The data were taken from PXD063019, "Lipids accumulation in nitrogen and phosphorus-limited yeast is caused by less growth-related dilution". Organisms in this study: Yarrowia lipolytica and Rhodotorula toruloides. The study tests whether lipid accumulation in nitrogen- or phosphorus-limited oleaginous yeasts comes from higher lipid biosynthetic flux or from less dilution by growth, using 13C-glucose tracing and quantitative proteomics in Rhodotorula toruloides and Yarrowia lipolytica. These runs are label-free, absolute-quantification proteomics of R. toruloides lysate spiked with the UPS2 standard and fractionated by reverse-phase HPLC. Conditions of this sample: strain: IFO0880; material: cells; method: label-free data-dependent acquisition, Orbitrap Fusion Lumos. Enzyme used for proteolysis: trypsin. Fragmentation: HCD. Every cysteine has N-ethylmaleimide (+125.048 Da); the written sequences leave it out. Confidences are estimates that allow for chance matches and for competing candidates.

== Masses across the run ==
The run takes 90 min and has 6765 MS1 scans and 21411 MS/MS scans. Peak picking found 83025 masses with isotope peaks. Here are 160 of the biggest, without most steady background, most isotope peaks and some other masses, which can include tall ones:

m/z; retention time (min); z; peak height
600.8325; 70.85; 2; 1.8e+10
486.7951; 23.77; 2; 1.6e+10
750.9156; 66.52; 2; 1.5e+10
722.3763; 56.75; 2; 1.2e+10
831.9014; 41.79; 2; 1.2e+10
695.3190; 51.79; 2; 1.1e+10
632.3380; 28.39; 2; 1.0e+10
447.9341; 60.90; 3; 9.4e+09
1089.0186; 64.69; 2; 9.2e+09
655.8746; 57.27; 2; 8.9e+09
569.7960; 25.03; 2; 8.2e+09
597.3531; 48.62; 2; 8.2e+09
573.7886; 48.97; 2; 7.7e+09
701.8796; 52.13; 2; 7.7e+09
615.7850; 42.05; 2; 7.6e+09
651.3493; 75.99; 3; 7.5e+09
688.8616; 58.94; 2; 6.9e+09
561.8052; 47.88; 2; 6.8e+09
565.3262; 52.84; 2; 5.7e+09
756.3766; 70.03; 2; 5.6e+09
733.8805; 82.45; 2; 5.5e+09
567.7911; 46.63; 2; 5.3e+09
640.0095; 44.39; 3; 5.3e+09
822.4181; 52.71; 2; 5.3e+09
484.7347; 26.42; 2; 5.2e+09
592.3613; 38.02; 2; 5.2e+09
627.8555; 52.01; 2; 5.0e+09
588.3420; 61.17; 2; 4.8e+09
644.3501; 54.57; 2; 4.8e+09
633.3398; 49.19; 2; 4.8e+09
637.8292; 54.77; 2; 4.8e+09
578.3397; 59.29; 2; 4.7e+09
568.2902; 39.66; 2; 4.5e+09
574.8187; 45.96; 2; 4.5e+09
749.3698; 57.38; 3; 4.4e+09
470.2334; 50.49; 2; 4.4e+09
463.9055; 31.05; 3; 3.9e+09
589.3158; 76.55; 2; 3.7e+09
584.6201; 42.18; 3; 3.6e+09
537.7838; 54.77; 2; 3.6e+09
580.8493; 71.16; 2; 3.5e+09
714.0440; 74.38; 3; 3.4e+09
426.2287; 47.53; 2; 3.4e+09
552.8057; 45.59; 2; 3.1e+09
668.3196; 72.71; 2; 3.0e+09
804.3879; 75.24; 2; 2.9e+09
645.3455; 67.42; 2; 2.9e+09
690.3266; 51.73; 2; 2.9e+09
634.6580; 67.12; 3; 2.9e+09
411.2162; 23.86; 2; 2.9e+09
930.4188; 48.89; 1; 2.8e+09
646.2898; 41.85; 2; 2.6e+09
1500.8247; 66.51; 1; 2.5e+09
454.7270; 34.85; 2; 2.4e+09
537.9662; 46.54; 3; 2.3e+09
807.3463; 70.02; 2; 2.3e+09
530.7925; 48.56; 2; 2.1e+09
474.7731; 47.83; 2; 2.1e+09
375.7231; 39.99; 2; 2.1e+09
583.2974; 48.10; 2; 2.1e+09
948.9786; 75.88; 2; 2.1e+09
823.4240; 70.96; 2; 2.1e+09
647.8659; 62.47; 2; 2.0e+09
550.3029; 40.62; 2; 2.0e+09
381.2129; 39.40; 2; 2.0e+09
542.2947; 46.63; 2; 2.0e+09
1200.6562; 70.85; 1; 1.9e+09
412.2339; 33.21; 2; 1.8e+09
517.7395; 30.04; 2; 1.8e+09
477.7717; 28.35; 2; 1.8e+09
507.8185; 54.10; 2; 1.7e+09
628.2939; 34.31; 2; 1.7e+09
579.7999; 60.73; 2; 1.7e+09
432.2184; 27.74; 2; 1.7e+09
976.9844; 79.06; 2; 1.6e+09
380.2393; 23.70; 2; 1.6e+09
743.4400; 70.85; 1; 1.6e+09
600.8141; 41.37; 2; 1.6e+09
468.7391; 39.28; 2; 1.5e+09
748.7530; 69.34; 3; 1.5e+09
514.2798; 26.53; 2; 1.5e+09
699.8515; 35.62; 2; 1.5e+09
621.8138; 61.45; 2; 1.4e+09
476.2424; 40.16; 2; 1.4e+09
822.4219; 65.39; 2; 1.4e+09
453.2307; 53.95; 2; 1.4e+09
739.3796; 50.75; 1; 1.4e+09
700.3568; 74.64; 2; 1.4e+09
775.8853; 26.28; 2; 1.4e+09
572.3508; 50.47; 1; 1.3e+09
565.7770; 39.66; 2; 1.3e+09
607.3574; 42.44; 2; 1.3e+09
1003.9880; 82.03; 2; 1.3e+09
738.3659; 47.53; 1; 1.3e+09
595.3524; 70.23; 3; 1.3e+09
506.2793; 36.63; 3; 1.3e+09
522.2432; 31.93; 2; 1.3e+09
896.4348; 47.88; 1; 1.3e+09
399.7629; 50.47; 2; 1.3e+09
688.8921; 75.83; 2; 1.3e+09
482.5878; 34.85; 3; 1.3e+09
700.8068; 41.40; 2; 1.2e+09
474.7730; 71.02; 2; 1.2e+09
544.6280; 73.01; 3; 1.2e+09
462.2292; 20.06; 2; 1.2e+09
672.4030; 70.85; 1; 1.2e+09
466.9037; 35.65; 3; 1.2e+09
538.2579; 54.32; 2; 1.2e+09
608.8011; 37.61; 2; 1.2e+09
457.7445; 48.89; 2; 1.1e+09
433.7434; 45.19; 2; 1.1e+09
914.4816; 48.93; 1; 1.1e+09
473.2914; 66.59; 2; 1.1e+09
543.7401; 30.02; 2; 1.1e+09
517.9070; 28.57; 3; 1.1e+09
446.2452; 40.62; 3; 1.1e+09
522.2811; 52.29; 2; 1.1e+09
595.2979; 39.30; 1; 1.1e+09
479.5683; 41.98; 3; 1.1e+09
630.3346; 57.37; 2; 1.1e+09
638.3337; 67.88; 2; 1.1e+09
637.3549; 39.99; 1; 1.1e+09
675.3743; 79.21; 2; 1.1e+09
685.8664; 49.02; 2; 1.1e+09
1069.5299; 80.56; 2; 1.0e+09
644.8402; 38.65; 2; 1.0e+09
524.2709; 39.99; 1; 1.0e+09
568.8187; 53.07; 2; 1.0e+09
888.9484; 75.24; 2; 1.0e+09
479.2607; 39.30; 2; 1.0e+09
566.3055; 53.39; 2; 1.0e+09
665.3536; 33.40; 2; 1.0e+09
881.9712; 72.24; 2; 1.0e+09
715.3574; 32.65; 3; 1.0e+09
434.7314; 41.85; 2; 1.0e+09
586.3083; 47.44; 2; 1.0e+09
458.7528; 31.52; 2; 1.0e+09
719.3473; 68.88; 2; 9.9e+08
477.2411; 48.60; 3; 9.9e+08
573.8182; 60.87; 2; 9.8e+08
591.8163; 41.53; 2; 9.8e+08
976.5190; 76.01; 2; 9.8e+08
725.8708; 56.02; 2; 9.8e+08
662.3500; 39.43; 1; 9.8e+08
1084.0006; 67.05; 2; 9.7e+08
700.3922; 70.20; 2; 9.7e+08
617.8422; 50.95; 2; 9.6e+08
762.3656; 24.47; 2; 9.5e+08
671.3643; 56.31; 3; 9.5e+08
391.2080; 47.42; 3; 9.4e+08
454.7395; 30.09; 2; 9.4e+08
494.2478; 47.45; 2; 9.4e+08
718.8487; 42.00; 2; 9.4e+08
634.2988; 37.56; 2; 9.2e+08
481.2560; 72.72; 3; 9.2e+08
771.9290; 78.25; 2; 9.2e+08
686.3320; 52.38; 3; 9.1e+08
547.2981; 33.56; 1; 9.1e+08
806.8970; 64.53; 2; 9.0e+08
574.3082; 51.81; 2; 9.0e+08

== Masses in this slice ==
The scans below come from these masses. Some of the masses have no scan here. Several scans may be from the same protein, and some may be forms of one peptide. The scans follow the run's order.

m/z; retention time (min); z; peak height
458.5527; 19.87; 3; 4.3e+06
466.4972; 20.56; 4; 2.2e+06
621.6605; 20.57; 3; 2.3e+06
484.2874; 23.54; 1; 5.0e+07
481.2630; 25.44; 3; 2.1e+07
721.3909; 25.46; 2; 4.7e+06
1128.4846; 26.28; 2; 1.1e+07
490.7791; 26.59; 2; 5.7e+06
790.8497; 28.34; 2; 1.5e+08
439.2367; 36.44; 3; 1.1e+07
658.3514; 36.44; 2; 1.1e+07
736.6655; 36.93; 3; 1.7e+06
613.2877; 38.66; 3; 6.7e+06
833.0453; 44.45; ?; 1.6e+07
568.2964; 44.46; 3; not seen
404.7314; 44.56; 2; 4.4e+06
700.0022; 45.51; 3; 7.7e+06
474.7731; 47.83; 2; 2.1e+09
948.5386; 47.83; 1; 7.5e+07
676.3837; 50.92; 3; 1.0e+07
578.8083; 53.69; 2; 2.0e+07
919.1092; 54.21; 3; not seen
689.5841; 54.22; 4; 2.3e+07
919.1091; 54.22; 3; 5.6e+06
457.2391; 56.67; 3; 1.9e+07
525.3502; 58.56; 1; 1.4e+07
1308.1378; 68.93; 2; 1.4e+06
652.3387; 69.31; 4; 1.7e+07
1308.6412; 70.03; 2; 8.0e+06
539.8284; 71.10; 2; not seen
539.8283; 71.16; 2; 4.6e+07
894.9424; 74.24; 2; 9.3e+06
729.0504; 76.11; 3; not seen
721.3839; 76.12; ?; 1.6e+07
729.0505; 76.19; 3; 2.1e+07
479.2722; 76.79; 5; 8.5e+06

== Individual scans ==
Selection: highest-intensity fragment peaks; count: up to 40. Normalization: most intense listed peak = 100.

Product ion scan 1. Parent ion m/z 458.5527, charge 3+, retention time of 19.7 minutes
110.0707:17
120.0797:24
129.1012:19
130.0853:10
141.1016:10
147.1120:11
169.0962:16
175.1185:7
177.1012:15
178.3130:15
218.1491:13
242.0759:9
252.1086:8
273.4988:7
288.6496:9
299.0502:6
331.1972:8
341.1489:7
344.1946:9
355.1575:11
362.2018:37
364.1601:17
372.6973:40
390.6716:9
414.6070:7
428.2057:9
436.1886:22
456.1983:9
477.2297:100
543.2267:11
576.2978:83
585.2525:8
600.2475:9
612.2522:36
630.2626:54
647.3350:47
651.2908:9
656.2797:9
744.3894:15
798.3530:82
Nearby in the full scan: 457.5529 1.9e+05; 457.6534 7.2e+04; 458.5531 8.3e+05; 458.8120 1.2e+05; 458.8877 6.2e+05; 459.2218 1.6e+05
ID: GFNHSSPAVN[Deamidated]GSAK (99%)
Protein: CENP-C homolog (FGENESH: predicted gene_7.229, A0A0K3CGB9)
Ions assigned: 477.2297 (y5), 576.2978 (y6), 798.3530 (b8), 630.2626 (b6), 647.3350 (y7), 372.6973 (y8++), 362.2018 (y4), 612.2522 (b6-H2O), 120.0797 (Imm-F), 129.1012 (y1-H2O), 110.0707 (Imm-H), 364.1601 (b7++), 169.0962 (int(PA)), 177.1012 (a2), 744.3894 (y8), 218.1491 (y2), 543.2267 (b5), 147.1120 (y1), 355.1575 (b7-H2O++), 141.1016 (int(PA-CO)), 130.0853 (y1-NH3), 428.2057 (a4), 344.1946 (y4-H2O), 288.6496 (y6++), 456.1983 (b4), 390.6716 (b8-H2O++), 252.1086 (int(NH))

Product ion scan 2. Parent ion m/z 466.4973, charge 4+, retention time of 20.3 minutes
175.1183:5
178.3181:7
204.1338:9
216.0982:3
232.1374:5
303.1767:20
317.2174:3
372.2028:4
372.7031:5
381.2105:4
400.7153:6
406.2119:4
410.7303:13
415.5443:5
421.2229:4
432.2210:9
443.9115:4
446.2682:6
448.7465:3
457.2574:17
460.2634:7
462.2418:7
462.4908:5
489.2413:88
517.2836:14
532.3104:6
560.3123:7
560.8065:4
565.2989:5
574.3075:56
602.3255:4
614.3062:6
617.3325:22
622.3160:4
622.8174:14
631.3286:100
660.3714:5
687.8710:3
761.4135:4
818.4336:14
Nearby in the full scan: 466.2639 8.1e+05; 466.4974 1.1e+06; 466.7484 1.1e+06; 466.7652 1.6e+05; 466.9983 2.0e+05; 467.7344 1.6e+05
ID: QRGPRPQVNNNIGEAGR (99%)
Protein: CENP-C homolog (FGENESH: predicted gene_7.229, A0A0K3CGB9)
Ions assigned: 631.3286 (b11++), 489.2413 (y5), 574.3075 (b10++), 303.1767 (y3), 517.2836 (b9++), 622.8174 (b11-NH3++), 410.7303 (b7++), 432.2210 (y4), 460.2634 (b8++), 462.2418 (precursor-NH3++++), 462.4908 (precursor-NH3++++ 13C), 565.2989 (b10-H2O++), 175.1183 (y1), 232.1374 (y2), 421.2229 (b11+++), 602.3255 (y6), 622.3160 (b11-H2O++), 687.8710 (b12++)
Probably co-isolated: LGTQSQIGK (2+), giving 204.1338 (y2), 317.2174 (y3), 532.3104 (y5), 660.3714 (y6), 761.4135 (y7), 818.4336 (y8)

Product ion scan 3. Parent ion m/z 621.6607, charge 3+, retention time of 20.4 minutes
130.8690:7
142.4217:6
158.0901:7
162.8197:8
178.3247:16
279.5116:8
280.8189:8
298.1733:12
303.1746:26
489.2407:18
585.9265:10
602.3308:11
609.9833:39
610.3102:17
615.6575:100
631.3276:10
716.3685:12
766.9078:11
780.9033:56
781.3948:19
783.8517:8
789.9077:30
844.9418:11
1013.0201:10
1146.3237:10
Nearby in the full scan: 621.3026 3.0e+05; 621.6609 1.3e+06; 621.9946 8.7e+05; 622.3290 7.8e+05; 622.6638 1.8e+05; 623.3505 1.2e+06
The same neutral mass as scan 2, in a different charge state and at about the same time. Recurring here: scan 2's b11++, y3, y5 and y6.
ID: QRGPRPQVNNNIGEAGR (90%)
Protein: CENP-C homolog (FGENESH: predicted gene_7.229, A0A0K3CGB9)
Ions assigned: 615.6575 (precursor-H2O+++), 780.9033 (b14++), 789.9077 (y15++), 303.1746 (y3), 781.3948 (y15-NH3++), 489.2407 (y5), 716.3685 (y7), 298.1733 (b5++), 602.3308 (y6), 631.3276 (b11++), 158.0901 (y1-NH3)

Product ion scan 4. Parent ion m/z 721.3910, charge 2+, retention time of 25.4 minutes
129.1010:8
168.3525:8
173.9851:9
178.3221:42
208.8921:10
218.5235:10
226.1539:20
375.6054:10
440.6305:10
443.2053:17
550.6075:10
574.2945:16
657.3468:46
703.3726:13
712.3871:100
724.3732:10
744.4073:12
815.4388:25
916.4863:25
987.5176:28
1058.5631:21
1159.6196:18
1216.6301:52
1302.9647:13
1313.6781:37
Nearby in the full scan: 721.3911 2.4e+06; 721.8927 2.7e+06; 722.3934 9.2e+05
ID: KPGTAATAGLGAEAAR (99%)
Protein: Uncharacterized protein (FGENESH: predicted gene_5.58, A0A0K3CDI3)
Ions assigned: 712.3871 (precursor-H2O++), 1216.6301 (y14), 657.3468 (y15++), 1313.6781 (y15), 987.5176 (y11), 916.4863 (y10), 815.4388 (y9), 1058.5631 (y12), 226.1539 (b2), 1159.6196 (y13), 574.2945 (y6), 744.4073 (y8)

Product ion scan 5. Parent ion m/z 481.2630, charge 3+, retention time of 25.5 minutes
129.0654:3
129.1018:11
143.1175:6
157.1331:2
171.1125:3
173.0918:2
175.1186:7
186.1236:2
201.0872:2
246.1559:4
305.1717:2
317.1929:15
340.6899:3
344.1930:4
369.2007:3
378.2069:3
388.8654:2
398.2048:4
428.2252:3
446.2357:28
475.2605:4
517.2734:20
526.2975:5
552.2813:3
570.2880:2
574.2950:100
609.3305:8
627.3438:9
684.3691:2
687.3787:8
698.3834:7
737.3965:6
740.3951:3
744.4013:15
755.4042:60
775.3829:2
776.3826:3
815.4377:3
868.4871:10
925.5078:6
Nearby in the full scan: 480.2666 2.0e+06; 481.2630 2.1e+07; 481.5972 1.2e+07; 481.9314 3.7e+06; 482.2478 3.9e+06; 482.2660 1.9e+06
Same neutral mass as scan 4, at another charge and at about the same time. Shared peaks include that scan's y6, y8 and y9.
ID: KPGTAATAGLGAEAAR (99%)
Protein: Uncharacterized protein (FGENESH: predicted gene_5.58, A0A0K3CDI3)
Ions assigned: 574.2950 (y6), 755.4042 (b9), 446.2357 (y4), 517.2734 (y5), 744.4013 (y8), 317.1929 (y3), 868.4871 (b10), 627.3438 (b7), 609.3305 (b7-H2O), 687.3787 (y7), 698.3834 (b8), 175.1186 (y1), 925.5078 (b11), 737.3965 (b9-H2O), 143.1175 (int(GL-CO)), 526.2975 (b6), 246.1559 (y2), 344.1930 (y7++), 475.2605 (precursor-H2O+++), 398.2048 (int(PGTAA)), 378.2069 (b9++), 171.1125 (int(GL)), 815.4377 (y9), 129.0654 (int(AG)), 428.2252 (y4-H2O), 340.6899 (b8-H2O++), 369.2007 (b9-H2O++), 305.1717 (b7-H2O++), 173.0918 (int(TA)), 201.0872 (int(AE))

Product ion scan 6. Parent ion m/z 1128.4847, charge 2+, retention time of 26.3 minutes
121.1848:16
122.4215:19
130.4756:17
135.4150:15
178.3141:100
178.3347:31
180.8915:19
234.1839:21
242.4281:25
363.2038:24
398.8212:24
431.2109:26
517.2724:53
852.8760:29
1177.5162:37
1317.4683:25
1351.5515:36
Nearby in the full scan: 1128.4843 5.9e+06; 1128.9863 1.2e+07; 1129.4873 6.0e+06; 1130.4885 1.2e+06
ID: AETYSPANASSGGEGDSSAPASSR (60%)
Protein: non-specific serine/threonine protein kinase (FGENESH: predicted gene_9.86, A0A0K3CGR2), if the peptide is right
Ions assigned: 517.2724 (y5), 1177.5162 (y13), 1351.5515 (y15), 852.8760 (y19++)

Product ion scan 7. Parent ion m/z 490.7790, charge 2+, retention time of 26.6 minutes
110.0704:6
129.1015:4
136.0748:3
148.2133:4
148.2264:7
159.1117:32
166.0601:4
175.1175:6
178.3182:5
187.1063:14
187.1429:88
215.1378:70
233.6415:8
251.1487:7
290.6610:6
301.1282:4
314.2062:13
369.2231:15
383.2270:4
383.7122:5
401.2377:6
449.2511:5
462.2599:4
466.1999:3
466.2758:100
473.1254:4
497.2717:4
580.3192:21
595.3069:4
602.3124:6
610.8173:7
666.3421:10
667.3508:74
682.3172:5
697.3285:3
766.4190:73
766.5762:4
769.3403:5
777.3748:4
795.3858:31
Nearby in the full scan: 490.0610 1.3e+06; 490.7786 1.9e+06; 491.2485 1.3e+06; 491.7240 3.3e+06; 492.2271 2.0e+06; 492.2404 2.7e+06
ID: TLVSNPPPR (99%)
Protein: MutS domain V-domain containing protein (AAT19DRAFT_14548, A0A2T0A858)
Ions assigned: 466.2758 (y4), 187.1429 (a2), 667.3508 (y6), 766.4190 (y7), 215.1378 (b2), 159.1117 (int(VS-CO)), 580.3192 (y5), 369.2231 (y3), 187.1063 (int(VS)), 314.2062 (b3), 233.6415 (y4++), 175.1175 (y1), 290.6610 (y5++), 401.2377 (b4), 383.7122 (y7++), 449.2511 (y4-NH3), 497.2717 (b5-H2O), 595.3069 (b6-NH3), 383.2270 (b4-H2O)

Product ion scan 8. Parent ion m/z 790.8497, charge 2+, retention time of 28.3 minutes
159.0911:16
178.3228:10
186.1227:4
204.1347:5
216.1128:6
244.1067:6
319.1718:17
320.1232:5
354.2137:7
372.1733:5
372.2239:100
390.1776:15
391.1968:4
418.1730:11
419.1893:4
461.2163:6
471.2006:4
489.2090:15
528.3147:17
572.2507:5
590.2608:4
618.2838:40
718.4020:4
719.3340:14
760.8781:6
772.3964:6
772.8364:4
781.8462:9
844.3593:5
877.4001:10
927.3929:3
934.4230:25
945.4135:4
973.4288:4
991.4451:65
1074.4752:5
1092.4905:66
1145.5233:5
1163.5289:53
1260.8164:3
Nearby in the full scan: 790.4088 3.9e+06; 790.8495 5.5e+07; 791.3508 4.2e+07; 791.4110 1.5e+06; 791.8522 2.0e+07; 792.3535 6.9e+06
ID: SSGWATGGSATPSDGSR (99%)
Protein: non-specific serine/threonine protein kinase (FGENESH: predicted gene_9.86, A0A0K3CGR2)
Ions assigned: 1092.4905 (y12), 991.4451 (y11), 1163.5289 (y13), 618.2838 (y6), 934.4230 (y10), 319.1718 (y3), 159.0911 (Imm-W), 390.1776 (a4), 489.2090 (b5), 719.3340 (y7), 418.1730 (b4), 877.4001 (y9), 781.8462 (precursor-H2O++), 244.1067 (int(GW)), 461.2163 (a5), 216.1128 (int(GW-CO)), 572.2507 (b6-H2O), 1074.4752 (y12-H2O), 1145.5233 (y13-H2O), 844.3593 (b10-H2O), 945.4135 (b11-H2O), 471.2006 (b5-H2O), 973.4288 (y11-H2O), 590.2608 (b6)

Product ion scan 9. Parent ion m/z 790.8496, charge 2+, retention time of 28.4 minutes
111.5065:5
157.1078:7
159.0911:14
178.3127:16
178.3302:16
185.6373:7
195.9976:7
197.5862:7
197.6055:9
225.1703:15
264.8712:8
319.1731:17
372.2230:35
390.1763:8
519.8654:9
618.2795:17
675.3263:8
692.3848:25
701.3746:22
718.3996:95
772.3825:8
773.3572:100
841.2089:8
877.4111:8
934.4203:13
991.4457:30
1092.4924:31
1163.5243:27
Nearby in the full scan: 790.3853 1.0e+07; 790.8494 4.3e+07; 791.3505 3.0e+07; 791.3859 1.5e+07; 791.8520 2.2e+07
The same precursor as scan 8 and at about the same time. The peaks in common include that scan's y3, y6, y9, y10, y11, y12 and y13.
ID: SSGWATGGSATPSDGSR (90%)
Protein: non-specific serine/threonine protein kinase (FGENESH: predicted gene_9.86, A0A0K3CGR2)
Ions assigned: 773.3572 (y8-NH3), 1092.4924 (y12), 991.4457 (y11), 1163.5243 (y13), 319.1731 (y3), 618.2795 (y6), 159.0911 (Imm-W), 934.4203 (y10), 877.4111 (y9), 157.1078 (y1-H2O)

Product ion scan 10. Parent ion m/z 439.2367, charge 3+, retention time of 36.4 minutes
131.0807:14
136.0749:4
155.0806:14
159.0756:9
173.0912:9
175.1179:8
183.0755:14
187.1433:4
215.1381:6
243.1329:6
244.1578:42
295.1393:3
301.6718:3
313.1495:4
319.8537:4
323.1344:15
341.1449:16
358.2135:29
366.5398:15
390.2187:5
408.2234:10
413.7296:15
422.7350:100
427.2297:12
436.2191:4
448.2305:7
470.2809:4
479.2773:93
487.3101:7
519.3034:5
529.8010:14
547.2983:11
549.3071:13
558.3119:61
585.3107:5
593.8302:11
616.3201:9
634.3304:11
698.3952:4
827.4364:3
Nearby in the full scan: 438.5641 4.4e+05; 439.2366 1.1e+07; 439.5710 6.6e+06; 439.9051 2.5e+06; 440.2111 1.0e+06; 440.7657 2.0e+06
ID: EAGTIEIDGVRR (99%)
Protein: CENP-C homolog (FGENESH: predicted gene_7.229, A0A0K3CGB9)
Ions assigned: 422.7350 (y7++), 479.2773 (y8++), 558.3119 (y10++), 244.1578 (y4++), 358.2135 (y6++), 341.1449 (b4-H2O), 413.7296 (y7-H2O++), 131.0807 (int(GT-CO)), 183.0755 (b2-H2O), 529.8010 (y9++), 549.3071 (y10-H2O++), 593.8302 (y11++), 173.0912 (a2), 159.0756 (int(GT)), 175.1179 (y1), 487.3101 (y4), 215.1381 (int(TI)), 243.1329 (int(IE)), 585.3107 (y5-NH3), 187.1433 (int(TI-CO)), 470.2809 (y4-NH3), 698.3952 (y6-NH3), 301.6718 (y5++), 827.4364 (y7-NH3)

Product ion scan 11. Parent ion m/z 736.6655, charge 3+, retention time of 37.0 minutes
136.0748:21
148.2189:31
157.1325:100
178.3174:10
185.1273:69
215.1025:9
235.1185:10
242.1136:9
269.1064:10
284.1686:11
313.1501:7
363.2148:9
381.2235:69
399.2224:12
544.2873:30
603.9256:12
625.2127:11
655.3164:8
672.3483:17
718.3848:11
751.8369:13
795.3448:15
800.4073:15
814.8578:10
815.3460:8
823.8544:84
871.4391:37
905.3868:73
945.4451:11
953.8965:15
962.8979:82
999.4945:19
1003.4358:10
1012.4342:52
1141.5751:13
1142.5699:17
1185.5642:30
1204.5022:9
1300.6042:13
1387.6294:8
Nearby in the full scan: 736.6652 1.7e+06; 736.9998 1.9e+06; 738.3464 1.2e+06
ID: ALVDYGSDSDGEQAQQYPHK (99%)
Protein: Pre-mRNA-processing factor 17 (FGENESH: predicted gene_10.216, A0A0K3CKP2)
Ions assigned: 157.1325 (a2), 823.8544 (y15++), 962.8979 (y17++), 905.3868 (y16++), 185.1273 (b2), 381.2235 (y3), 1012.4342 (y18++), 871.4391 (y7), 1185.5642 (y10), 544.2873 (y4), 136.0748 (Imm-Y), 999.4945 (y8), 672.3483 (y5), 953.8965 (y17-H2O++), 800.4073 (y6), 795.3448 (y14++), 751.8369 (y13++), 1300.6042 (y11), 399.2224 (b4), 284.1686 (y2), 1003.4358 (y18-H2O++), 235.1185 (int(PH)), 814.8578 (y15-H2O++), 215.1025 (int(VD)), 363.2148 (y3-H2O), 815.3460 (y15-NH3++), 655.3164 (y5-NH3), 1387.6294 (y12)

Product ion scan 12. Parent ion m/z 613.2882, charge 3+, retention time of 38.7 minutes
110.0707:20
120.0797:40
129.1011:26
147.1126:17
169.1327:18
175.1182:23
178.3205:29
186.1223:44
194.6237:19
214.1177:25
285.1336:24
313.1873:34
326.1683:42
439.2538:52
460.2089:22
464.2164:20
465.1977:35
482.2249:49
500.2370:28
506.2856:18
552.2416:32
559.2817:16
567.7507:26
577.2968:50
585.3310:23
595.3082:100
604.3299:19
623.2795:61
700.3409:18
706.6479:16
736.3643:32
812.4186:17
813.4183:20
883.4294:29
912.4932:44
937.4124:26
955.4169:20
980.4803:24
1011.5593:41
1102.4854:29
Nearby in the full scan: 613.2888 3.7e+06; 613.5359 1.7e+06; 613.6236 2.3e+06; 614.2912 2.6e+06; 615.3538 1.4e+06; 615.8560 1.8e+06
ID: FHPEQQSTFLAGM[Oxidation]SNK (90%)
Protein: Pre-mRNA-processing factor 17 (FGENESH: predicted gene_10.216, A0A0K3CKP2)
Ions assigned: 623.2795 (y6), 120.0797 (Imm-F), 736.3643 (y7), 552.2416 (y5), 883.4294 (y8), 1102.4854 (b9), 937.4124 (b8-H2O), 129.1011 (y1-H2O), 285.1336 (b2), 955.4169 (b8), 110.0707 (Imm-H), 147.1126 (y1), 559.2817 (y6-CH4SO)

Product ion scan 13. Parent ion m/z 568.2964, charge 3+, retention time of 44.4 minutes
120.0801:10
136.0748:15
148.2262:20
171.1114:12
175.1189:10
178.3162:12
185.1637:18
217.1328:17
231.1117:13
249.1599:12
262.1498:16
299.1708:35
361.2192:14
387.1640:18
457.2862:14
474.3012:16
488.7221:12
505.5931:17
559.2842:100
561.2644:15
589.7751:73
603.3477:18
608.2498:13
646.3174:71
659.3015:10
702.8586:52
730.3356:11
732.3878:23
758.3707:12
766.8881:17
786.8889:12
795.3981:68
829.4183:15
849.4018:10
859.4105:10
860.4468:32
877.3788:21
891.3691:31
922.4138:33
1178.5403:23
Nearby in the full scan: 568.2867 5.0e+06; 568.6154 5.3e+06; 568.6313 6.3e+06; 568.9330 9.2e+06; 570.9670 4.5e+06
ID: LGQLLGYEEENPRGK (99%)
Protein: MutS domain V-domain containing protein (AAT19DRAFT_14548, A0A2T0A858)
Ions assigned: 589.7751 (y10++), 646.3174 (y11++), 795.3981 (y14++), 702.8586 (y12++), 299.1708 (b3), 1178.5403 (y10), 766.8881 (y13++), 136.0748 (Imm-Y), 829.4183 (y7), 561.2644 (y9++), 457.2862 (y4), 786.8889 (y14-NH3++), 171.1114 (b2), 758.3707 (y13-NH3++)

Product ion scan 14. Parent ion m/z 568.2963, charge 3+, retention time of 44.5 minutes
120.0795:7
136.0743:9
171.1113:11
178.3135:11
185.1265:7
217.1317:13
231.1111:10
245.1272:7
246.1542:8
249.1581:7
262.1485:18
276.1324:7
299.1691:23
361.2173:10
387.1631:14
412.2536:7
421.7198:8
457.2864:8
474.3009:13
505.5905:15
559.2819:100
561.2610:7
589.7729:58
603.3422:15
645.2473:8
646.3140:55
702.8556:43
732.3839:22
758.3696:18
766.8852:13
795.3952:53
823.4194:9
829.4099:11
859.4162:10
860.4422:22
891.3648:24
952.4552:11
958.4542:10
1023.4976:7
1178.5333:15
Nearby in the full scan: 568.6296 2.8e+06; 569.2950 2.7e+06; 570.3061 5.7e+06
The same precursor as scan 13 and at about the same time. Recurring here: that scan's y7, y9++, y10, y10++, y11++, y12++, y13++ and y14++.
ID: LGQLLGYEEENPRGK (99%)
Protein: MutS domain V-domain containing protein (AAT19DRAFT_14548, A0A2T0A858)
Ions assigned: 589.7729 (y10++), 646.3140 (y11++), 795.3952 (y14++), 702.8556 (y12++), 299.1691 (b3), 758.3696 (y13-NH3++), 1178.5333 (y10), 766.8852 (y13++), 829.4099 (y7), 171.1113 (b2), 958.4542 (y8), 136.0743 (Imm-Y), 457.2864 (y4), 561.2610 (y9++), 412.2536 (b4)

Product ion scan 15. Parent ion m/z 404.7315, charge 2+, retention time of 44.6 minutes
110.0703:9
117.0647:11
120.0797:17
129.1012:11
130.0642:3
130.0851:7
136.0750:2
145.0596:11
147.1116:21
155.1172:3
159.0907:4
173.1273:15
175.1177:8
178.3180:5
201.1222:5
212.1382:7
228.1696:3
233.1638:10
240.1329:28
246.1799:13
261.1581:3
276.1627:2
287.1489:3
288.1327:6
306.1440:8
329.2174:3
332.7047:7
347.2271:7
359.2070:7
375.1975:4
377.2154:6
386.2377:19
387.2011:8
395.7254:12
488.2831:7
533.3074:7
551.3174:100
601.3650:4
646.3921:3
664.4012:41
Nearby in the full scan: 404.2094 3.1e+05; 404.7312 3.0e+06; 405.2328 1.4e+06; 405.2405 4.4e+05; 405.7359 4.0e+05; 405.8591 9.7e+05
ID: GSLFGTVK (75%)
Protein: MutS domain V-domain containing protein (AAT19DRAFT_14548, A0A2T0A858), if the peptide is right
Ions assigned: 551.3174 (y5), 664.4012 (y6), 240.1329 (b3-H2O), 147.1116 (y1), 386.2377 (y4-H2O), 120.0797 (Imm-F), 173.1273 (int(SL-CO)), 246.1799 (y2), 395.7254 (precursor-H2O++), 117.0647 (a2), 129.1012 (y1-H2O), 145.0596 (b2), 233.1638 (int(LF-CO)), 306.1440 (int(FGT)), 387.2011 (b4-H2O), 533.3074 (y5-H2O), 130.0851 (y1-NH3), 347.2271 (y3), 332.7047 (y6++), 288.1327 (int(FGT-H2O)), 201.1222 (int(SL)), 646.3921 (y6-H2O), 329.2174 (y3-H2O), 261.1581 (int(LF)), 228.1696 (y2-H2O), 276.1627 (y5++)

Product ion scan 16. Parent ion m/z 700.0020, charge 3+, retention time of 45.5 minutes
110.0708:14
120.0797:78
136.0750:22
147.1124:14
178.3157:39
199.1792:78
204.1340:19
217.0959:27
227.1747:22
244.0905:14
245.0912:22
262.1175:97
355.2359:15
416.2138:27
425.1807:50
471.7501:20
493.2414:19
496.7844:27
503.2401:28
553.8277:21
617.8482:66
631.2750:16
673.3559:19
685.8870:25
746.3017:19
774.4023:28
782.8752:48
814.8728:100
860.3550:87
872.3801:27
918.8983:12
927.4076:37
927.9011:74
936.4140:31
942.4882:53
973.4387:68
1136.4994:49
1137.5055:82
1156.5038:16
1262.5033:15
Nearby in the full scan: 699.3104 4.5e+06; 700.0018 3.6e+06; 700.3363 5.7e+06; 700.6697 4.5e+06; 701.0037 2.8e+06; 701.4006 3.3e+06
ID: LIQDPSMHSM[Oxidation]PATGLSPDGK (55%) / LIQDPSM[Oxidation]HSMPATGLSPDGK (45%)
Localization is not certain.
Protein: Pre-mRNA-processing factor 17 (FGENESH: predicted gene_10.216, A0A0K3CKP2)
Ions assigned under the best match: 814.8728 (y16++), 199.1792 (a2), 927.9011 (y18-NH3++), 942.4882 (y10), 782.8752 (y16-CH4SO++), 927.4076 (y18-H2O++), 936.4140 (y18++), 774.4023 (y8), 503.2401 (y5), 872.3801 (y17++), 416.2138 (y4), 227.1747 (b2), 471.7501 (y10++), 673.3559 (y7), 204.1340 (y2), 1156.5038 (b10), 355.2359 (b3), 110.0708 (Imm-H), 147.1124 (y1), 244.0905 (int(QD))
Probably co-isolated: FNYINDQCQK (2+), giving 262.1175 (b2), 425.1807 (b3), 860.3550 (y6), 973.4387 (y7), 1136.4994 (y8)

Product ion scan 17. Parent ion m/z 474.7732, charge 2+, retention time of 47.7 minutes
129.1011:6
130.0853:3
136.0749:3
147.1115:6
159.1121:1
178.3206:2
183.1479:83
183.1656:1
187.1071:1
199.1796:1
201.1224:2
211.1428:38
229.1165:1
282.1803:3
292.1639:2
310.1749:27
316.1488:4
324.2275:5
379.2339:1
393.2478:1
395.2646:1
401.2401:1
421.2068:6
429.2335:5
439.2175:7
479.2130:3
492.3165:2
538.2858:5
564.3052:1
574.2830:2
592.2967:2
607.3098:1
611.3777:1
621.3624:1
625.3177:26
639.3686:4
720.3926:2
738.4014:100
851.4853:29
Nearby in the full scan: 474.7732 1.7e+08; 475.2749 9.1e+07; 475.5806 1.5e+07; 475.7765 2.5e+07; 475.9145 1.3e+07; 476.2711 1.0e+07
ID: PIISVEYK (90%)
Ions assigned: 738.4014 (y6), 183.1479 (a2), 211.1428 (b2), 851.4853 (y7), 310.1749 (y2), 625.3177 (y5), 439.2175 (y3), 147.1115 (y1), 129.1011 (y1-H2O), 421.2068 (y3-H2O), 429.2335 (int(ISVE)), 324.2275 (b3), 538.2858 (y4), 316.1488 (int(SVE)), 639.3686 (b6), 130.0853 (y1-NH3), 136.0749 (Imm-Y), 479.2130 (int(SVEY)), 292.1639 (y2-H2O), 201.1224 (int(IS)), 720.3926 (y6-H2O), 492.3165 (b5-H2O), 393.2478 (b4-H2O), 229.1165 (int(VE)), 187.1071 (int(SV)), 621.3624 (b6-H2O), 159.1121 (int(SV-CO)), 607.3098 (y5-H2O), 611.3777 (a6)

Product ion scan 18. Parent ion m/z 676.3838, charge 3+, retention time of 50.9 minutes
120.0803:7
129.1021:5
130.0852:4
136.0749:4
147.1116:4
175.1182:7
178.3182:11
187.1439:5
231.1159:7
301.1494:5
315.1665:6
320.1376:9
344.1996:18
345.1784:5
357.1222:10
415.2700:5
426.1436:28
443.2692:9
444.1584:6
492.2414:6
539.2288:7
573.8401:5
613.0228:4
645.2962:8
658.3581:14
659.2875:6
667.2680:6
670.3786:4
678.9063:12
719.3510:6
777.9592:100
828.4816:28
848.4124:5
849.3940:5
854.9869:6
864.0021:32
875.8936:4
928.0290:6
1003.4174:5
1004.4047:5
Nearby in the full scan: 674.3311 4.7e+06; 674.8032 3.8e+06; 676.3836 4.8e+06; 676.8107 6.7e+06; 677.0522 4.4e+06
ID: ATQATPTPLPPRQPPLSVR (90%)
Protein: Transmembrane protein (FGENESH: predicted gene_6.529, A0A0K3CKL0)
Ions assigned: 777.9592 (y14++), 864.0021 (y16++), 828.4816 (y15++), 678.9063 (y12++), 175.1182 (y1), 928.0290 (y17++), 854.9869 (y16-H2O++), 301.1494 (b3), 573.8401 (y10++), 670.3786 (precursor-H2O+++)

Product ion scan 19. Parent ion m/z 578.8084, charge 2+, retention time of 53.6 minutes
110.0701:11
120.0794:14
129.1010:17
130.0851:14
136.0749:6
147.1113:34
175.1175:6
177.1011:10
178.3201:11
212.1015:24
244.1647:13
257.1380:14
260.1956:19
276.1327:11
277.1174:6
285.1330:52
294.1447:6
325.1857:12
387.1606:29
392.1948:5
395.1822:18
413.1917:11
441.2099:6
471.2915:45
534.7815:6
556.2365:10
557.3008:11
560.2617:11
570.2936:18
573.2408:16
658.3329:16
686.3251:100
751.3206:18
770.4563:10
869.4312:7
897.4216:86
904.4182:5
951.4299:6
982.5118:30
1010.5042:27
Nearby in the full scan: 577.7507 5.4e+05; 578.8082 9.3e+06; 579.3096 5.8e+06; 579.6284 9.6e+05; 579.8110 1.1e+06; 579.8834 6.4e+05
ID: RDDWLPNIK (99%)
Protein: non-specific serine/threonine protein kinase (FGENESH: predicted gene_9.86, A0A0K3CGR2)
Ions assigned: 686.3251 (b5), 897.4216 (b7), 471.2915 (y4), 147.1113 (y1), 982.5118 (a8), 387.1606 (b3), 1010.5042 (b8), 212.1015 (int(PN)), 260.1956 (y2), 570.2936 (precursor-NH3++), 129.1010 (y1-H2O), 658.3329 (a5), 573.2408 (b4), 130.0851 (y1-NH3), 325.1857 (int(LPN)), 770.4563 (y6), 869.4312 (a7), 392.1948 (b6++)

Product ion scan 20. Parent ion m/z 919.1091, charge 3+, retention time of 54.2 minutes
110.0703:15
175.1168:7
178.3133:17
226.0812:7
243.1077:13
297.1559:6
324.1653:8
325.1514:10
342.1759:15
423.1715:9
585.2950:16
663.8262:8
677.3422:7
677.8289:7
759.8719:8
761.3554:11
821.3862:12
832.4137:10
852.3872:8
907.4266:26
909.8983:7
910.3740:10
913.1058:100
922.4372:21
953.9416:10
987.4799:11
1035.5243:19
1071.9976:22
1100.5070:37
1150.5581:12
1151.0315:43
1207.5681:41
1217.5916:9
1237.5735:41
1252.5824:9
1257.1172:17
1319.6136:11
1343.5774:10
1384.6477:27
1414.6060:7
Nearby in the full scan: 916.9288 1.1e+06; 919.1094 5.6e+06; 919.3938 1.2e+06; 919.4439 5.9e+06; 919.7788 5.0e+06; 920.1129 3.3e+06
ID: QNVLTGHVEQQHFSDLTFNEQQR (99%)
Protein: Pre-mRNA-processing factor 17 (FGENESH: predicted gene_10.216, A0A0K3CKP2)
Ions assigned: 913.1058 (precursor-H2O+++), 1151.0315 (y19++), 1207.5681 (y20++), 1237.5735 (y10), 1100.5070 (y18++), 1384.6477 (y11), 1071.9976 (y17++), 922.4372 (y7), 1035.5243 (y8), 1257.1172 (y21++), 110.0703 (Imm-H), 342.1759 (b3), 243.1077 (b2), 1150.5581 (y9), 821.3862 (y6), 761.3554 (y12++), 953.9416 (y15++), 325.1514 (b3-NH3), 1217.5916 (b11-NH3), 759.8719 (b13++), 852.3872 (b15-NH3++), 324.1653 (b3-H2O), 175.1168 (y1), 226.0812 (b2-NH3), 677.8289 (b12-NH3++), 677.3422 (b12-H2O++)

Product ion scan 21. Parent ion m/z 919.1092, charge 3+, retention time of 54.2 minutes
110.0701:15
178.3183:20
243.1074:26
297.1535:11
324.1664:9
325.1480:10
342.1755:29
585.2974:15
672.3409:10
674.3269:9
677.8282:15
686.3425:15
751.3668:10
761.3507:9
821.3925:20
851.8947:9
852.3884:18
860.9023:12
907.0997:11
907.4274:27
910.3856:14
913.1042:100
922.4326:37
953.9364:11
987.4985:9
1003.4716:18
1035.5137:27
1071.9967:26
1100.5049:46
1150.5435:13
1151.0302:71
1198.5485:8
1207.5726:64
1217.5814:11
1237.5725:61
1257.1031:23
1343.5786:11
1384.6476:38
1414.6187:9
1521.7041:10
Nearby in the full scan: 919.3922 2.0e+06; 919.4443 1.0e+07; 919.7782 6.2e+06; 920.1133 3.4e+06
Same precursor as scan 20 and at about the same time. Recurring here: that scan's y11, y12++, y15++, y17++, y18++, y19++, y20++ and y21++.
ID: QNVLTGHVEQQHFSDLTFNEQQR (99%)
Protein: Pre-mRNA-processing factor 17 (FGENESH: predicted gene_10.216, A0A0K3CKP2)
Ions assigned: 913.1042 (precursor-H2O+++), 1151.0302 (y19++), 1207.5726 (y20++), 1237.5725 (y10), 1100.5049 (y18++), 1384.6476 (y11), 922.4326 (y7), 342.1755 (b3), 1035.5137 (y8), 1071.9967 (y17++), 243.1074 (b2), 1257.1031 (y21++), 821.3925 (y6), 852.3884 (b15-NH3++), 1003.4716 (y16++), 110.0701 (Imm-H), 677.8282 (b12-NH3++), 686.3425 (b12++), 1150.5435 (y9), 860.9023 (b15++), 1217.5814 (b11-NH3), 953.9364 (y15++), 1521.7041 (y12), 325.1480 (b3-NH3), 751.3668 (b13-NH3++), 324.1664 (b3-H2O), 674.3269 (y5), 761.3507 (y12++), 851.8947 (b15-H2O++)

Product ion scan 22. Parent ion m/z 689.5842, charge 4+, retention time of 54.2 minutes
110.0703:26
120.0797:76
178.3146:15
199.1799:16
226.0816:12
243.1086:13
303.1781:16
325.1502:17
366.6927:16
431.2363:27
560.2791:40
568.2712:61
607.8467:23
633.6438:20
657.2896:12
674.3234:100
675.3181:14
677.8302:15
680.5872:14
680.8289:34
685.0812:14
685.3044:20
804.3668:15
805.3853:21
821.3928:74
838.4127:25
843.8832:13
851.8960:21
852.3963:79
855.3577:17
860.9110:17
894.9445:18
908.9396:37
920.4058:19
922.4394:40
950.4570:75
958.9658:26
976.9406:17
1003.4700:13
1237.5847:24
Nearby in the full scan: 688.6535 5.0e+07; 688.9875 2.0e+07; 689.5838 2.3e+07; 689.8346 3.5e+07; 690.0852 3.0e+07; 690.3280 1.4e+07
The same neutral mass as scan 21, in a different charge state and at about the same time. Recurring here: scan 21's b2, b15++, y5, y6, y7, y10 and y16++.
ID: QNVLTGHVEQQHFSDLTFNEQQR (99%)
Protein: Pre-mRNA-processing factor 17 (FGENESH: predicted gene_10.216, A0A0K3CKP2)
Ions assigned: 674.3234 (y5), 852.3963 (b15-NH3++), 120.0797 (Imm-F), 821.3928 (y6), 922.4394 (y7), 560.2791 (y4), 908.9396 (b16-NH3++), 431.2363 (y3), 958.9658 (b17-H2O++), 110.0703 (Imm-H), 838.4127 (y21+++), 1237.5847 (y10), 805.3853 (y20+++), 851.8960 (b15-H2O++), 325.1502 (b3-NH3), 860.9110 (b15++), 366.6927 (b7-H2O++), 303.1781 (y2), 804.3668 (y6-NH3), 677.8302 (b12-NH3++), 685.0812 (precursor-H2O++++), 1003.4700 (y16++), 243.1086 (b2), 226.0816 (b2-NH3), 657.2896 (y5-NH3)

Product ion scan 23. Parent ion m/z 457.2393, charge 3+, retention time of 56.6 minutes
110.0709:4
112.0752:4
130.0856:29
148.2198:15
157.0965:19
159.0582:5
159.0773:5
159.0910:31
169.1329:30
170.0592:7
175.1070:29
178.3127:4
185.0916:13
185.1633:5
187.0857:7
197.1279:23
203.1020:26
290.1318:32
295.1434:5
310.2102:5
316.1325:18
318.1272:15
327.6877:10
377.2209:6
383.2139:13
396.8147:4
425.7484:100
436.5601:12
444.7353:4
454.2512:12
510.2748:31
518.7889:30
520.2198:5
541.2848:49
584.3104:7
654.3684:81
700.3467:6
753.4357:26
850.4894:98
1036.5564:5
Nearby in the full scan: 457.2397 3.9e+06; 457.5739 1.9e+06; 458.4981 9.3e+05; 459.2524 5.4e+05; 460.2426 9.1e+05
ID: TTMWPVLSAHAR (99%)
Protein: BY PROTMAP: gi|342321288|gb|EGU13222.1| zinc metalloprotease [Rhodotorula glutinis ATCC 204091] (FGENESH: predicted gene_9.365, A0A0K3CJR0)
Ions assigned: 425.7484 (y8++), 850.4894 (y8), 654.3684 (y6), 541.2848 (y5), 290.1318 (int(MW-CO)), 510.2748 (y9-NH3++), 159.0910 (Imm-W), 169.1329 (int(PV-CO)), 518.7889 (y9++), 175.1070 (a2), 753.4357 (y7), 203.1020 (b2), 197.1279 (int(PV)), 316.1325 (b3-H2O), 318.1272 (int(MW)), 185.0916 (b2-H2O), 383.2139 (y3), 454.2512 (y4), 327.6877 (y6++), 584.3104 (y10++), 377.2209 (y7++), 310.2102 (int(PVL)), 520.2198 (b4), 159.0773 (int(SA)), 1036.5564 (y9), 110.0709 (Imm-H)

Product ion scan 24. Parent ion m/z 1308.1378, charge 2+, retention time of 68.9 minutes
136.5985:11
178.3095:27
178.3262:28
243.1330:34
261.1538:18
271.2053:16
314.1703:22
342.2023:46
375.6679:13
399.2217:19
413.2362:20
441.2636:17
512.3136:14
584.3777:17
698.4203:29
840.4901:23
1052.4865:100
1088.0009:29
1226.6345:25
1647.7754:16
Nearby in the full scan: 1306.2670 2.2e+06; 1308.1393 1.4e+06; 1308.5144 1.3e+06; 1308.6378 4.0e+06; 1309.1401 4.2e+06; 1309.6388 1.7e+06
ID: IEVVAPTEEEYEEQEAAGGPLLNK (90%)
Protein: Pre-mRNA-processing factor 17 (FGENESH: predicted gene_10.216, A0A0K3CKP2)
Ions assigned: 1052.4865 (y19++), 342.2023 (b3), 243.1330 (b2), 698.4203 (y7), 1088.0009 (y20++), 1226.6345 (y12), 840.4901 (y9), 399.2217 (int(EVVA)), 261.1538 (y2), 584.3777 (y5), 441.2636 (b4), 1647.7754 (y15), 512.3136 (b5)

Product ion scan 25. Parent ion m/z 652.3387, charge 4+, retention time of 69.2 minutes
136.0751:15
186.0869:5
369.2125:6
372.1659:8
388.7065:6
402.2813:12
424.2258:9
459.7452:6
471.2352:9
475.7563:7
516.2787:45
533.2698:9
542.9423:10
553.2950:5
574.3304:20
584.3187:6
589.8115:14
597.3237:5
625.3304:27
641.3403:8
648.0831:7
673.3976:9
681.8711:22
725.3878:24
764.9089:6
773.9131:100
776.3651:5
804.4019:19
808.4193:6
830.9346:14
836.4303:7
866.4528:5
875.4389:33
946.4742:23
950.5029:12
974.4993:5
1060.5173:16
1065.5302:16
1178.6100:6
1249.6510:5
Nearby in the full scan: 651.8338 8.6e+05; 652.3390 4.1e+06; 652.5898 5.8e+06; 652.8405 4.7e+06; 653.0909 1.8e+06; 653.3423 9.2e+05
ID: SFHVLGYAANPSLAIDGGYVGDVRK (99%)
Protein: Pre-mRNA-processing factor 17 (FGENESH: predicted gene_10.216, A0A0K3CKP2)
Ions assigned: 773.9131 (y15++), 516.2787 (y15+++), 875.4389 (b8), 625.3304 (y12++), 725.3878 (y14++), 946.4742 (b9), 681.8711 (y13++), 574.3304 (y5), 804.4019 (b7), 1060.5173 (b10), 1065.5302 (y10), 136.0751 (Imm-Y), 589.8115 (y11++), 830.9346 (y16++), 402.2813 (y3), 950.5029 (y9), 471.2352 (b4), 673.3976 (y6), 533.2698 (y10++), 372.1659 (b3), 641.3403 (b6), 648.0831 (precursor-NH3++++), 475.7563 (y9++), 584.3187 (b5), 369.2125 (int(PSLA)), 764.9089 (y15-H2O++), 1178.6100 (y11), 1249.6510 (y12), 974.4993 (y19-H2O++), 186.0869 (int(AN)), 597.3237 (int(PSLAID)), 866.4528 (y17++)

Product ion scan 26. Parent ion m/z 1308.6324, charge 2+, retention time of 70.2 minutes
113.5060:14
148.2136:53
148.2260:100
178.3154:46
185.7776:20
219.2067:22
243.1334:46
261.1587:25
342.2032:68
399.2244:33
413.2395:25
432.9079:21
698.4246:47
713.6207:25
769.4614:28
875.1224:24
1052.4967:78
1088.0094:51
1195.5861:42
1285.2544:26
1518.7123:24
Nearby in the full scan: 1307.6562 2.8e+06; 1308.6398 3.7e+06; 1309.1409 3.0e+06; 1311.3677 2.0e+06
ID: IEVVAPTEEEYEEQEAAGGPLLNK as its M+1 isotope (85%) / IEVVAPTEEEYEEQ[Deamidated]EAAGGPLLNK (5%)
A deamidated peptide is hard to tell from a heavier isotope of the unmodified one.
Protein: Pre-mRNA-processing factor 17 (FGENESH: predicted gene_10.216, A0A0K3CKP2)
Ions assigned under the best match: 1052.4967 (y19++), 342.2032 (b3), 1088.0094 (y20++), 698.4246 (y7), 243.1334 (b2), 399.2244 (int(EVVA)), 769.4614 (y8), 261.1587 (y2), 1518.7123 (b13)

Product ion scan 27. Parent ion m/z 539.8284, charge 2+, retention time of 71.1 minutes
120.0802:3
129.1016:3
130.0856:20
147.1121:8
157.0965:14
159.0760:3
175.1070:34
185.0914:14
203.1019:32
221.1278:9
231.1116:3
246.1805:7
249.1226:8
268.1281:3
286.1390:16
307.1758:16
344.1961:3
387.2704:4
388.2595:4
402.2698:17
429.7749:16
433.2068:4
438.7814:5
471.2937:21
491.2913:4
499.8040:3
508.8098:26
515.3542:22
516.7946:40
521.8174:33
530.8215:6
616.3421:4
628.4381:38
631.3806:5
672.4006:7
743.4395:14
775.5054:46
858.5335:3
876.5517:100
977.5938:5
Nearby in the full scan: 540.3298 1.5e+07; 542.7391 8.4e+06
ID: TTTFLLGVVK (99%)
Protein: RHTO0S02e15786g1_1 (RHTO0S_02e15786g, A0A061AK64)
Ions assigned: 876.5517 (y8), 775.5054 (y7), 628.4381 (y6), 175.1070 (a2), 203.1019 (b2), 515.3542 (y5), 130.0856 (y1-NH3), 402.2698 (y4), 286.1390 (b3-H2O), 429.7749 (y8-H2O++), 185.0914 (b2-H2O), 157.0965 (int(GV)), 221.1278 (int(TF-CO)), 147.1121 (y1), 249.1226 (int(TF)), 246.1805 (y2), 530.8215 (precursor-H2O++), 977.5938 (y9), 438.7814 (y8++), 388.2595 (y7++), 433.2068 (b4-H2O), 129.1016 (y1-H2O), 231.1116 (int(TF-H2O)), 120.0802 (Imm-F)

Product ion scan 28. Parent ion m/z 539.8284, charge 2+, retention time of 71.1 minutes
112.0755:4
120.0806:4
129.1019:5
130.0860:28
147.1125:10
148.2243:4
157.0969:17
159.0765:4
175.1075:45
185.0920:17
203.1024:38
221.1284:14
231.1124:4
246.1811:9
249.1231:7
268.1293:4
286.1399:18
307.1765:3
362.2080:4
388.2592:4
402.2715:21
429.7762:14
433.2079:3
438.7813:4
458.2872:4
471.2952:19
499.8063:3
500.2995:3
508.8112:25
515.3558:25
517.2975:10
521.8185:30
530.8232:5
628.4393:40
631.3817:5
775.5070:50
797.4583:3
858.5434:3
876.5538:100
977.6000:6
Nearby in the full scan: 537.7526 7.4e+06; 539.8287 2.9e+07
Same precursor as scan 27 and at about the same time. Recurring here: scan 27's y4, y5, y6, y7, y7++, y8, y8++ and y9.
ID: TTTFLLGVVK (99%)
Protein: RHTO0S02e15786g1_1 (RHTO0S_02e15786g, A0A061AK64)
Ions assigned: 876.5538 (y8), 775.5070 (y7), 175.1075 (a2), 628.4393 (y6), 203.1024 (b2), 130.0860 (y1-NH3), 515.3558 (y5), 402.2715 (y4), 286.1399 (b3-H2O), 185.0920 (b2-H2O), 157.0969 (int(GV)), 429.7762 (y8-H2O++), 221.1284 (int(TF-CO)), 147.1125 (y1), 246.1811 (y2), 249.1231 (int(TF)), 977.6000 (y9), 129.1019 (y1-H2O), 530.8232 (precursor-H2O++), 362.2080 (int(TFL)), 438.7813 (y8++), 388.2592 (y7++), 231.1124 (int(TF-H2O)), 120.0806 (Imm-F), 433.2079 (b4-H2O), 858.5434 (y8-H2O)

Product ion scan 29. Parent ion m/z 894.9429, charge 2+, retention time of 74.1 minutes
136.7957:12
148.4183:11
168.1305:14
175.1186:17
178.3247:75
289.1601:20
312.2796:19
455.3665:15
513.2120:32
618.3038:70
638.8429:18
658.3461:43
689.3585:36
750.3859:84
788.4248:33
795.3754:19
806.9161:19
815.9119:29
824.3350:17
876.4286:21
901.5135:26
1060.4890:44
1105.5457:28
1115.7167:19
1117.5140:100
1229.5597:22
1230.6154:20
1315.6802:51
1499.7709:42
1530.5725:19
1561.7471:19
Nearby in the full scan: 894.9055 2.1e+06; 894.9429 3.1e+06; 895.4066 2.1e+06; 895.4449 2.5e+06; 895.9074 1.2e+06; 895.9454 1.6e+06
ID: SAMPSPTSELVATLDNR (99%)
Protein: Gfd2/YDR514C-like C-terminal domain-containing protein (AAT19DRAFT_12851, A0A2T0ACV0)
Ions assigned: 750.3859 (y14++), 1315.6802 (y12), 658.3461 (y12++), 1499.7709 (y14), 689.3585 (y6), 788.4248 (y7), 815.9119 (y15++), 901.5135 (y8), 289.1601 (y2), 175.1186 (y1)

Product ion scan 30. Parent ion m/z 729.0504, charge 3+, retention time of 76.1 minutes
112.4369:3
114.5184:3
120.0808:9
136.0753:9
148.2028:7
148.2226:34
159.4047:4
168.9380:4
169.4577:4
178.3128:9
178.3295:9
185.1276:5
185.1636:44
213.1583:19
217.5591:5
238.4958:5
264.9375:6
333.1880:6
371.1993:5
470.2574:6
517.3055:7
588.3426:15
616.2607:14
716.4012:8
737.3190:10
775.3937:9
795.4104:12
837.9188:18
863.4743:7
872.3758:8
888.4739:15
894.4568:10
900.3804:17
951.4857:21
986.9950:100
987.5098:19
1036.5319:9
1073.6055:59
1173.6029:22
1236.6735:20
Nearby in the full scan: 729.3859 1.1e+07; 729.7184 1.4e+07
ID: LVANIDDAHYPLFQAAITGR (99%)
Protein: RHTO0S02e15786g1_1 (RHTO0S_02e15786g, A0A061AK64)
Ions assigned: 986.9950 (y18++), 1073.6055 (y10), 185.1636 (a2), 951.4857 (y17++), 1236.6735 (y11), 213.1583 (b2), 837.9188 (y15++), 588.3426 (y6), 894.4568 (y16++), 1036.5319 (y19++), 136.0753 (Imm-Y), 120.0808 (Imm-F), 716.4012 (y7), 863.4743 (y8), 517.3055 (y5), 333.1880 (y3), 185.1276 (int(AI))

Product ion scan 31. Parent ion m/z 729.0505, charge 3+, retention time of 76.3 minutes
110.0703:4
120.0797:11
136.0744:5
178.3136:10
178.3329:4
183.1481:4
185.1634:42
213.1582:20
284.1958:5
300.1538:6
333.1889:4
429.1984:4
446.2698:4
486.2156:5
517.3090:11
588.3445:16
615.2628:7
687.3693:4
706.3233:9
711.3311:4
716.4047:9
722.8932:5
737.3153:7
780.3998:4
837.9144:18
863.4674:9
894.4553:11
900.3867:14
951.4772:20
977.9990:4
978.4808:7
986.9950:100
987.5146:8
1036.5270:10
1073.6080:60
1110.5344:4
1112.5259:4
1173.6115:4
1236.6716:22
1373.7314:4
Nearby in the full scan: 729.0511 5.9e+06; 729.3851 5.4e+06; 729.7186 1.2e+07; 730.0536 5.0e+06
Same precursor as scan 30 and at about the same time. Recurring here: scan 30's y8, y10, y11, y15++, y16++, y17++, y18++ and y19++.
ID: LVANIDDAHYPLFQAAITGR (99%)
Protein: RHTO0S02e15786g1_1 (RHTO0S_02e15786g, A0A061AK64)
Ions assigned: 986.9950 (y18++), 1073.6080 (y10), 185.1634 (a2), 1236.6716 (y11), 951.4772 (y17++), 213.1582 (b2), 837.9144 (y15++), 588.3445 (y6), 517.3090 (y5), 120.0797 (Imm-F), 894.4553 (y16++), 1036.5270 (y19++), 716.4047 (y7), 863.4674 (y8), 978.4808 (y18-NH3++), 136.0744 (Imm-Y), 284.1958 (b3), 722.8932 (y13++), 1373.7314 (y12), 446.2698 (y4), 110.0703 (Imm-H), 780.3998 (y14++), 977.9990 (y18-H2O++), 1112.5259 (b10), 333.1889 (y3), 687.3693 (y12++)

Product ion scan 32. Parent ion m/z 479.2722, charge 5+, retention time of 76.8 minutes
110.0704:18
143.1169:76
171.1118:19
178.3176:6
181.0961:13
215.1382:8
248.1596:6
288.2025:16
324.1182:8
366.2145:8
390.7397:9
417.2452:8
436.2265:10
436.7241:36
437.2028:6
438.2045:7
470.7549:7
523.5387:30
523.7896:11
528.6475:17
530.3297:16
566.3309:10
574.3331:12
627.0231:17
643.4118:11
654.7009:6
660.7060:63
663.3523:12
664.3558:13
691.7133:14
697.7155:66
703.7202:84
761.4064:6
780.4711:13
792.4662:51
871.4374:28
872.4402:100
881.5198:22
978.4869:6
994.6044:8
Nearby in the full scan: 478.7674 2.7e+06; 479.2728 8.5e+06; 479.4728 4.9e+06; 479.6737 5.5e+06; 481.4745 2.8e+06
ID: IGIETGTHPELIHLTHLIELR (99%)
Protein: BY PROTMAP: gi|647401031|emb|CDR46961.1| RHTO0S13e04104g1_1 [Rhodosporidium toruloides] (FGENESH: predicted gene_18.59, A0A0K3CS35)
Ions assigned: 703.7202 (y18+++), 143.1169 (a2), 660.7060 (y17+++), 792.4662 (y13++), 881.5198 (y7), 171.1118 (b2), 110.0704 (Imm-H), 627.0231 (y16+++), 528.6475 (y13+++), 288.2025 (y2), 530.3297 (y4), 780.4711 (y6), 574.3331 (y14+++), 643.4118 (y5), 566.3309 (y9++), 390.7397 (y6++), 417.2452 (y3), 215.1382 (int(LT)), 994.6044 (y8)

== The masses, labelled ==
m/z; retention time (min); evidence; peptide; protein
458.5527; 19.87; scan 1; GFNHSSPAVN[Deamidated]GSAK; CENP-C homolog (A0A0K3CGB9)
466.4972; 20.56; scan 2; QRGPRPQVNNNIGEAGR; CENP-C homolog (A0A0K3CGB9)
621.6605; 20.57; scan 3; QRGPRPQVNNNIGEAGR; CENP-C homolog (A0A0K3CGB9)
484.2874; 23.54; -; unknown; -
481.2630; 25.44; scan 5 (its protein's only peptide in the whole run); KPGTAATAGLGAEAAR; Uncharacterized protein (A0A0K3CDI3) (rests on one peptide)
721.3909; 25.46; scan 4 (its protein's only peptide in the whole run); KPGTAATAGLGAEAAR; Uncharacterized protein (A0A0K3CDI3) (rests on one peptide)
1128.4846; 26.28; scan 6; AETYSPANASSGGEGDSSAPASSR (uncertain); non-specific serine/threonine protein kinase (A0A0K3CGR2), if the peptide is right
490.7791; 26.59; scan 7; TLVSNPPPR; MutS domain V-domain containing protein (A0A2T0A858)
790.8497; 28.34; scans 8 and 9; SSGWATGGSATPSDGSR; non-specific serine/threonine protein kinase (A0A0K3CGR2)
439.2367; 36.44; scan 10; EAGTIEIDGVRR; CENP-C homolog (A0A0K3CGB9)
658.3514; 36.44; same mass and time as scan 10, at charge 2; EAGTIEIDGVRR; CENP-C homolog (A0A0K3CGB9)
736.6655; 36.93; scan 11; ALVDYGSDSDGEQAQQYPHK; Pre-mRNA-processing factor 17 (A0A0K3CKP2)
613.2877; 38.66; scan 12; FHPEQQSTFLAGM[Oxidation]SNK; Pre-mRNA-processing factor 17 (A0A0K3CKP2)
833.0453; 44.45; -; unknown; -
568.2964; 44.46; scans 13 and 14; LGQLLGYEEENPRGK; MutS domain V-domain containing protein (A0A2T0A858)
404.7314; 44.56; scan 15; GSLFGTVK (uncertain); MutS domain V-domain containing protein (A0A2T0A858), if the peptide is right
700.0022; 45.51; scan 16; LIQDPSMHSM[Oxidation]PATGLSPDGK (site uncertain); Pre-mRNA-processing factor 17 (A0A0K3CKP2)
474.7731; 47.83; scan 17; PIISVEYK; -
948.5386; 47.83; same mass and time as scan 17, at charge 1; PIISVEYK; -
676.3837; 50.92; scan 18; ATQATPTPLPPRQPPLSVR; Transmembrane protein (A0A0K3CKL0)
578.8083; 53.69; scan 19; RDDWLPNIK; non-specific serine/threonine protein kinase (A0A0K3CGR2)
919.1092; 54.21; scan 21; QNVLTGHVEQQHFSDLTFNEQQR; Pre-mRNA-processing factor 17 (A0A0K3CKP2)
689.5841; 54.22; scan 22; QNVLTGHVEQQHFSDLTFNEQQR; Pre-mRNA-processing factor 17 (A0A0K3CKP2)
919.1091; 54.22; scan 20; QNVLTGHVEQQHFSDLTFNEQQR; Pre-mRNA-processing factor 17 (A0A0K3CKP2)
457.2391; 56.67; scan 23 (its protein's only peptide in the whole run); TTMWPVLSAHAR; BY PROTMAP: gi|342321288|gb|EGU13222.1| zinc metalloprotease [Rhodotorula glutinis ATCC 204091] (A0A0K3CJR0) (rests on one peptide)
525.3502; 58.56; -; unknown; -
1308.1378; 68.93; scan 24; IEVVAPTEEEYEEQEAAGGPLLNK; Pre-mRNA-processing factor 17 (A0A0K3CKP2)
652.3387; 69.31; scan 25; SFHVLGYAANPSLAIDGGYVGDVRK; Pre-mRNA-processing factor 17 (A0A0K3CKP2)
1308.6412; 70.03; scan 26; IEVVAPTEEEYEEQEAAGGPLLNK as its M+1 isotope; Pre-mRNA-processing factor 17 (A0A0K3CKP2)
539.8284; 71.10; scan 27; TTTFLLGVVK; RHTO0S02e15786g1_1 (A0A061AK64)
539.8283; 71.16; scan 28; TTTFLLGVVK; RHTO0S02e15786g1_1 (A0A061AK64)
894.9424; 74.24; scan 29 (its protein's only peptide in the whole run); SAMPSPTSELVATLDNR; Gfd2/YDR514C-like C-terminal domain-containing protein (A0A2T0ACV0) (rests on one peptide)
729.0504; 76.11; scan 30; LVANIDDAHYPLFQAAITGR; RHTO0S02e15786g1_1 (A0A061AK64)
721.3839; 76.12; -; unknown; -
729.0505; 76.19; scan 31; LVANIDDAHYPLFQAAITGR; RHTO0S02e15786g1_1 (A0A061AK64)
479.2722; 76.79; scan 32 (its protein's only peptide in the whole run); IGIETGTHPELIHLTHLIELR; BY PROTMAP: gi|647401031|emb|CDR46961.1| RHTO0S13e04104g1_1 [Rhodosporidium toruloides] (A0A0K3CS35) (rests on one peptide)

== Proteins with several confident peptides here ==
- Scans 1, 2, 3 and 10: 3 peptides of CENP-C homolog (FGENESH: predicted gene_7.229, A0A0K3CGB9). These scans cover residues 9-25, 219-232 and 505-516 of its 757 residues.
- Scans 7, 13 and 14: 2 peptides of MutS domain V-domain containing protein (AAT19DRAFT_14548, A0A2T0A858). These scans cover residues 388-396 and 944-958 of its 1025 residues. Scan 15 may belong here too.
- Scans 8, 9 and 19: 2 peptides of non-specific serine/threonine protein kinase (FGENESH: predicted gene_9.86, A0A0K3CGR2). These scans cover residues 83-99 and 850-858 of its 893 residues. Scan 6 may belong here too.
- Scans 11, 12, 16, 20, 21, 22, 24, 25 and 26: 6 peptides of Pre-mRNA-processing factor 17 (FGENESH: predicted gene_10.216, A0A0K3CKP2). These scans cover residues 2-21, 131-178, 262-285, 451-466 and 523-542 of its 647 residues.
- Scans 27, 28, 30 and 31: 2 peptides of RHTO0S02e15786g1_1 (RHTO0S_02e15786g, A0A061AK64). These scans cover residues 325-334 and 508-527 of its 683 residues.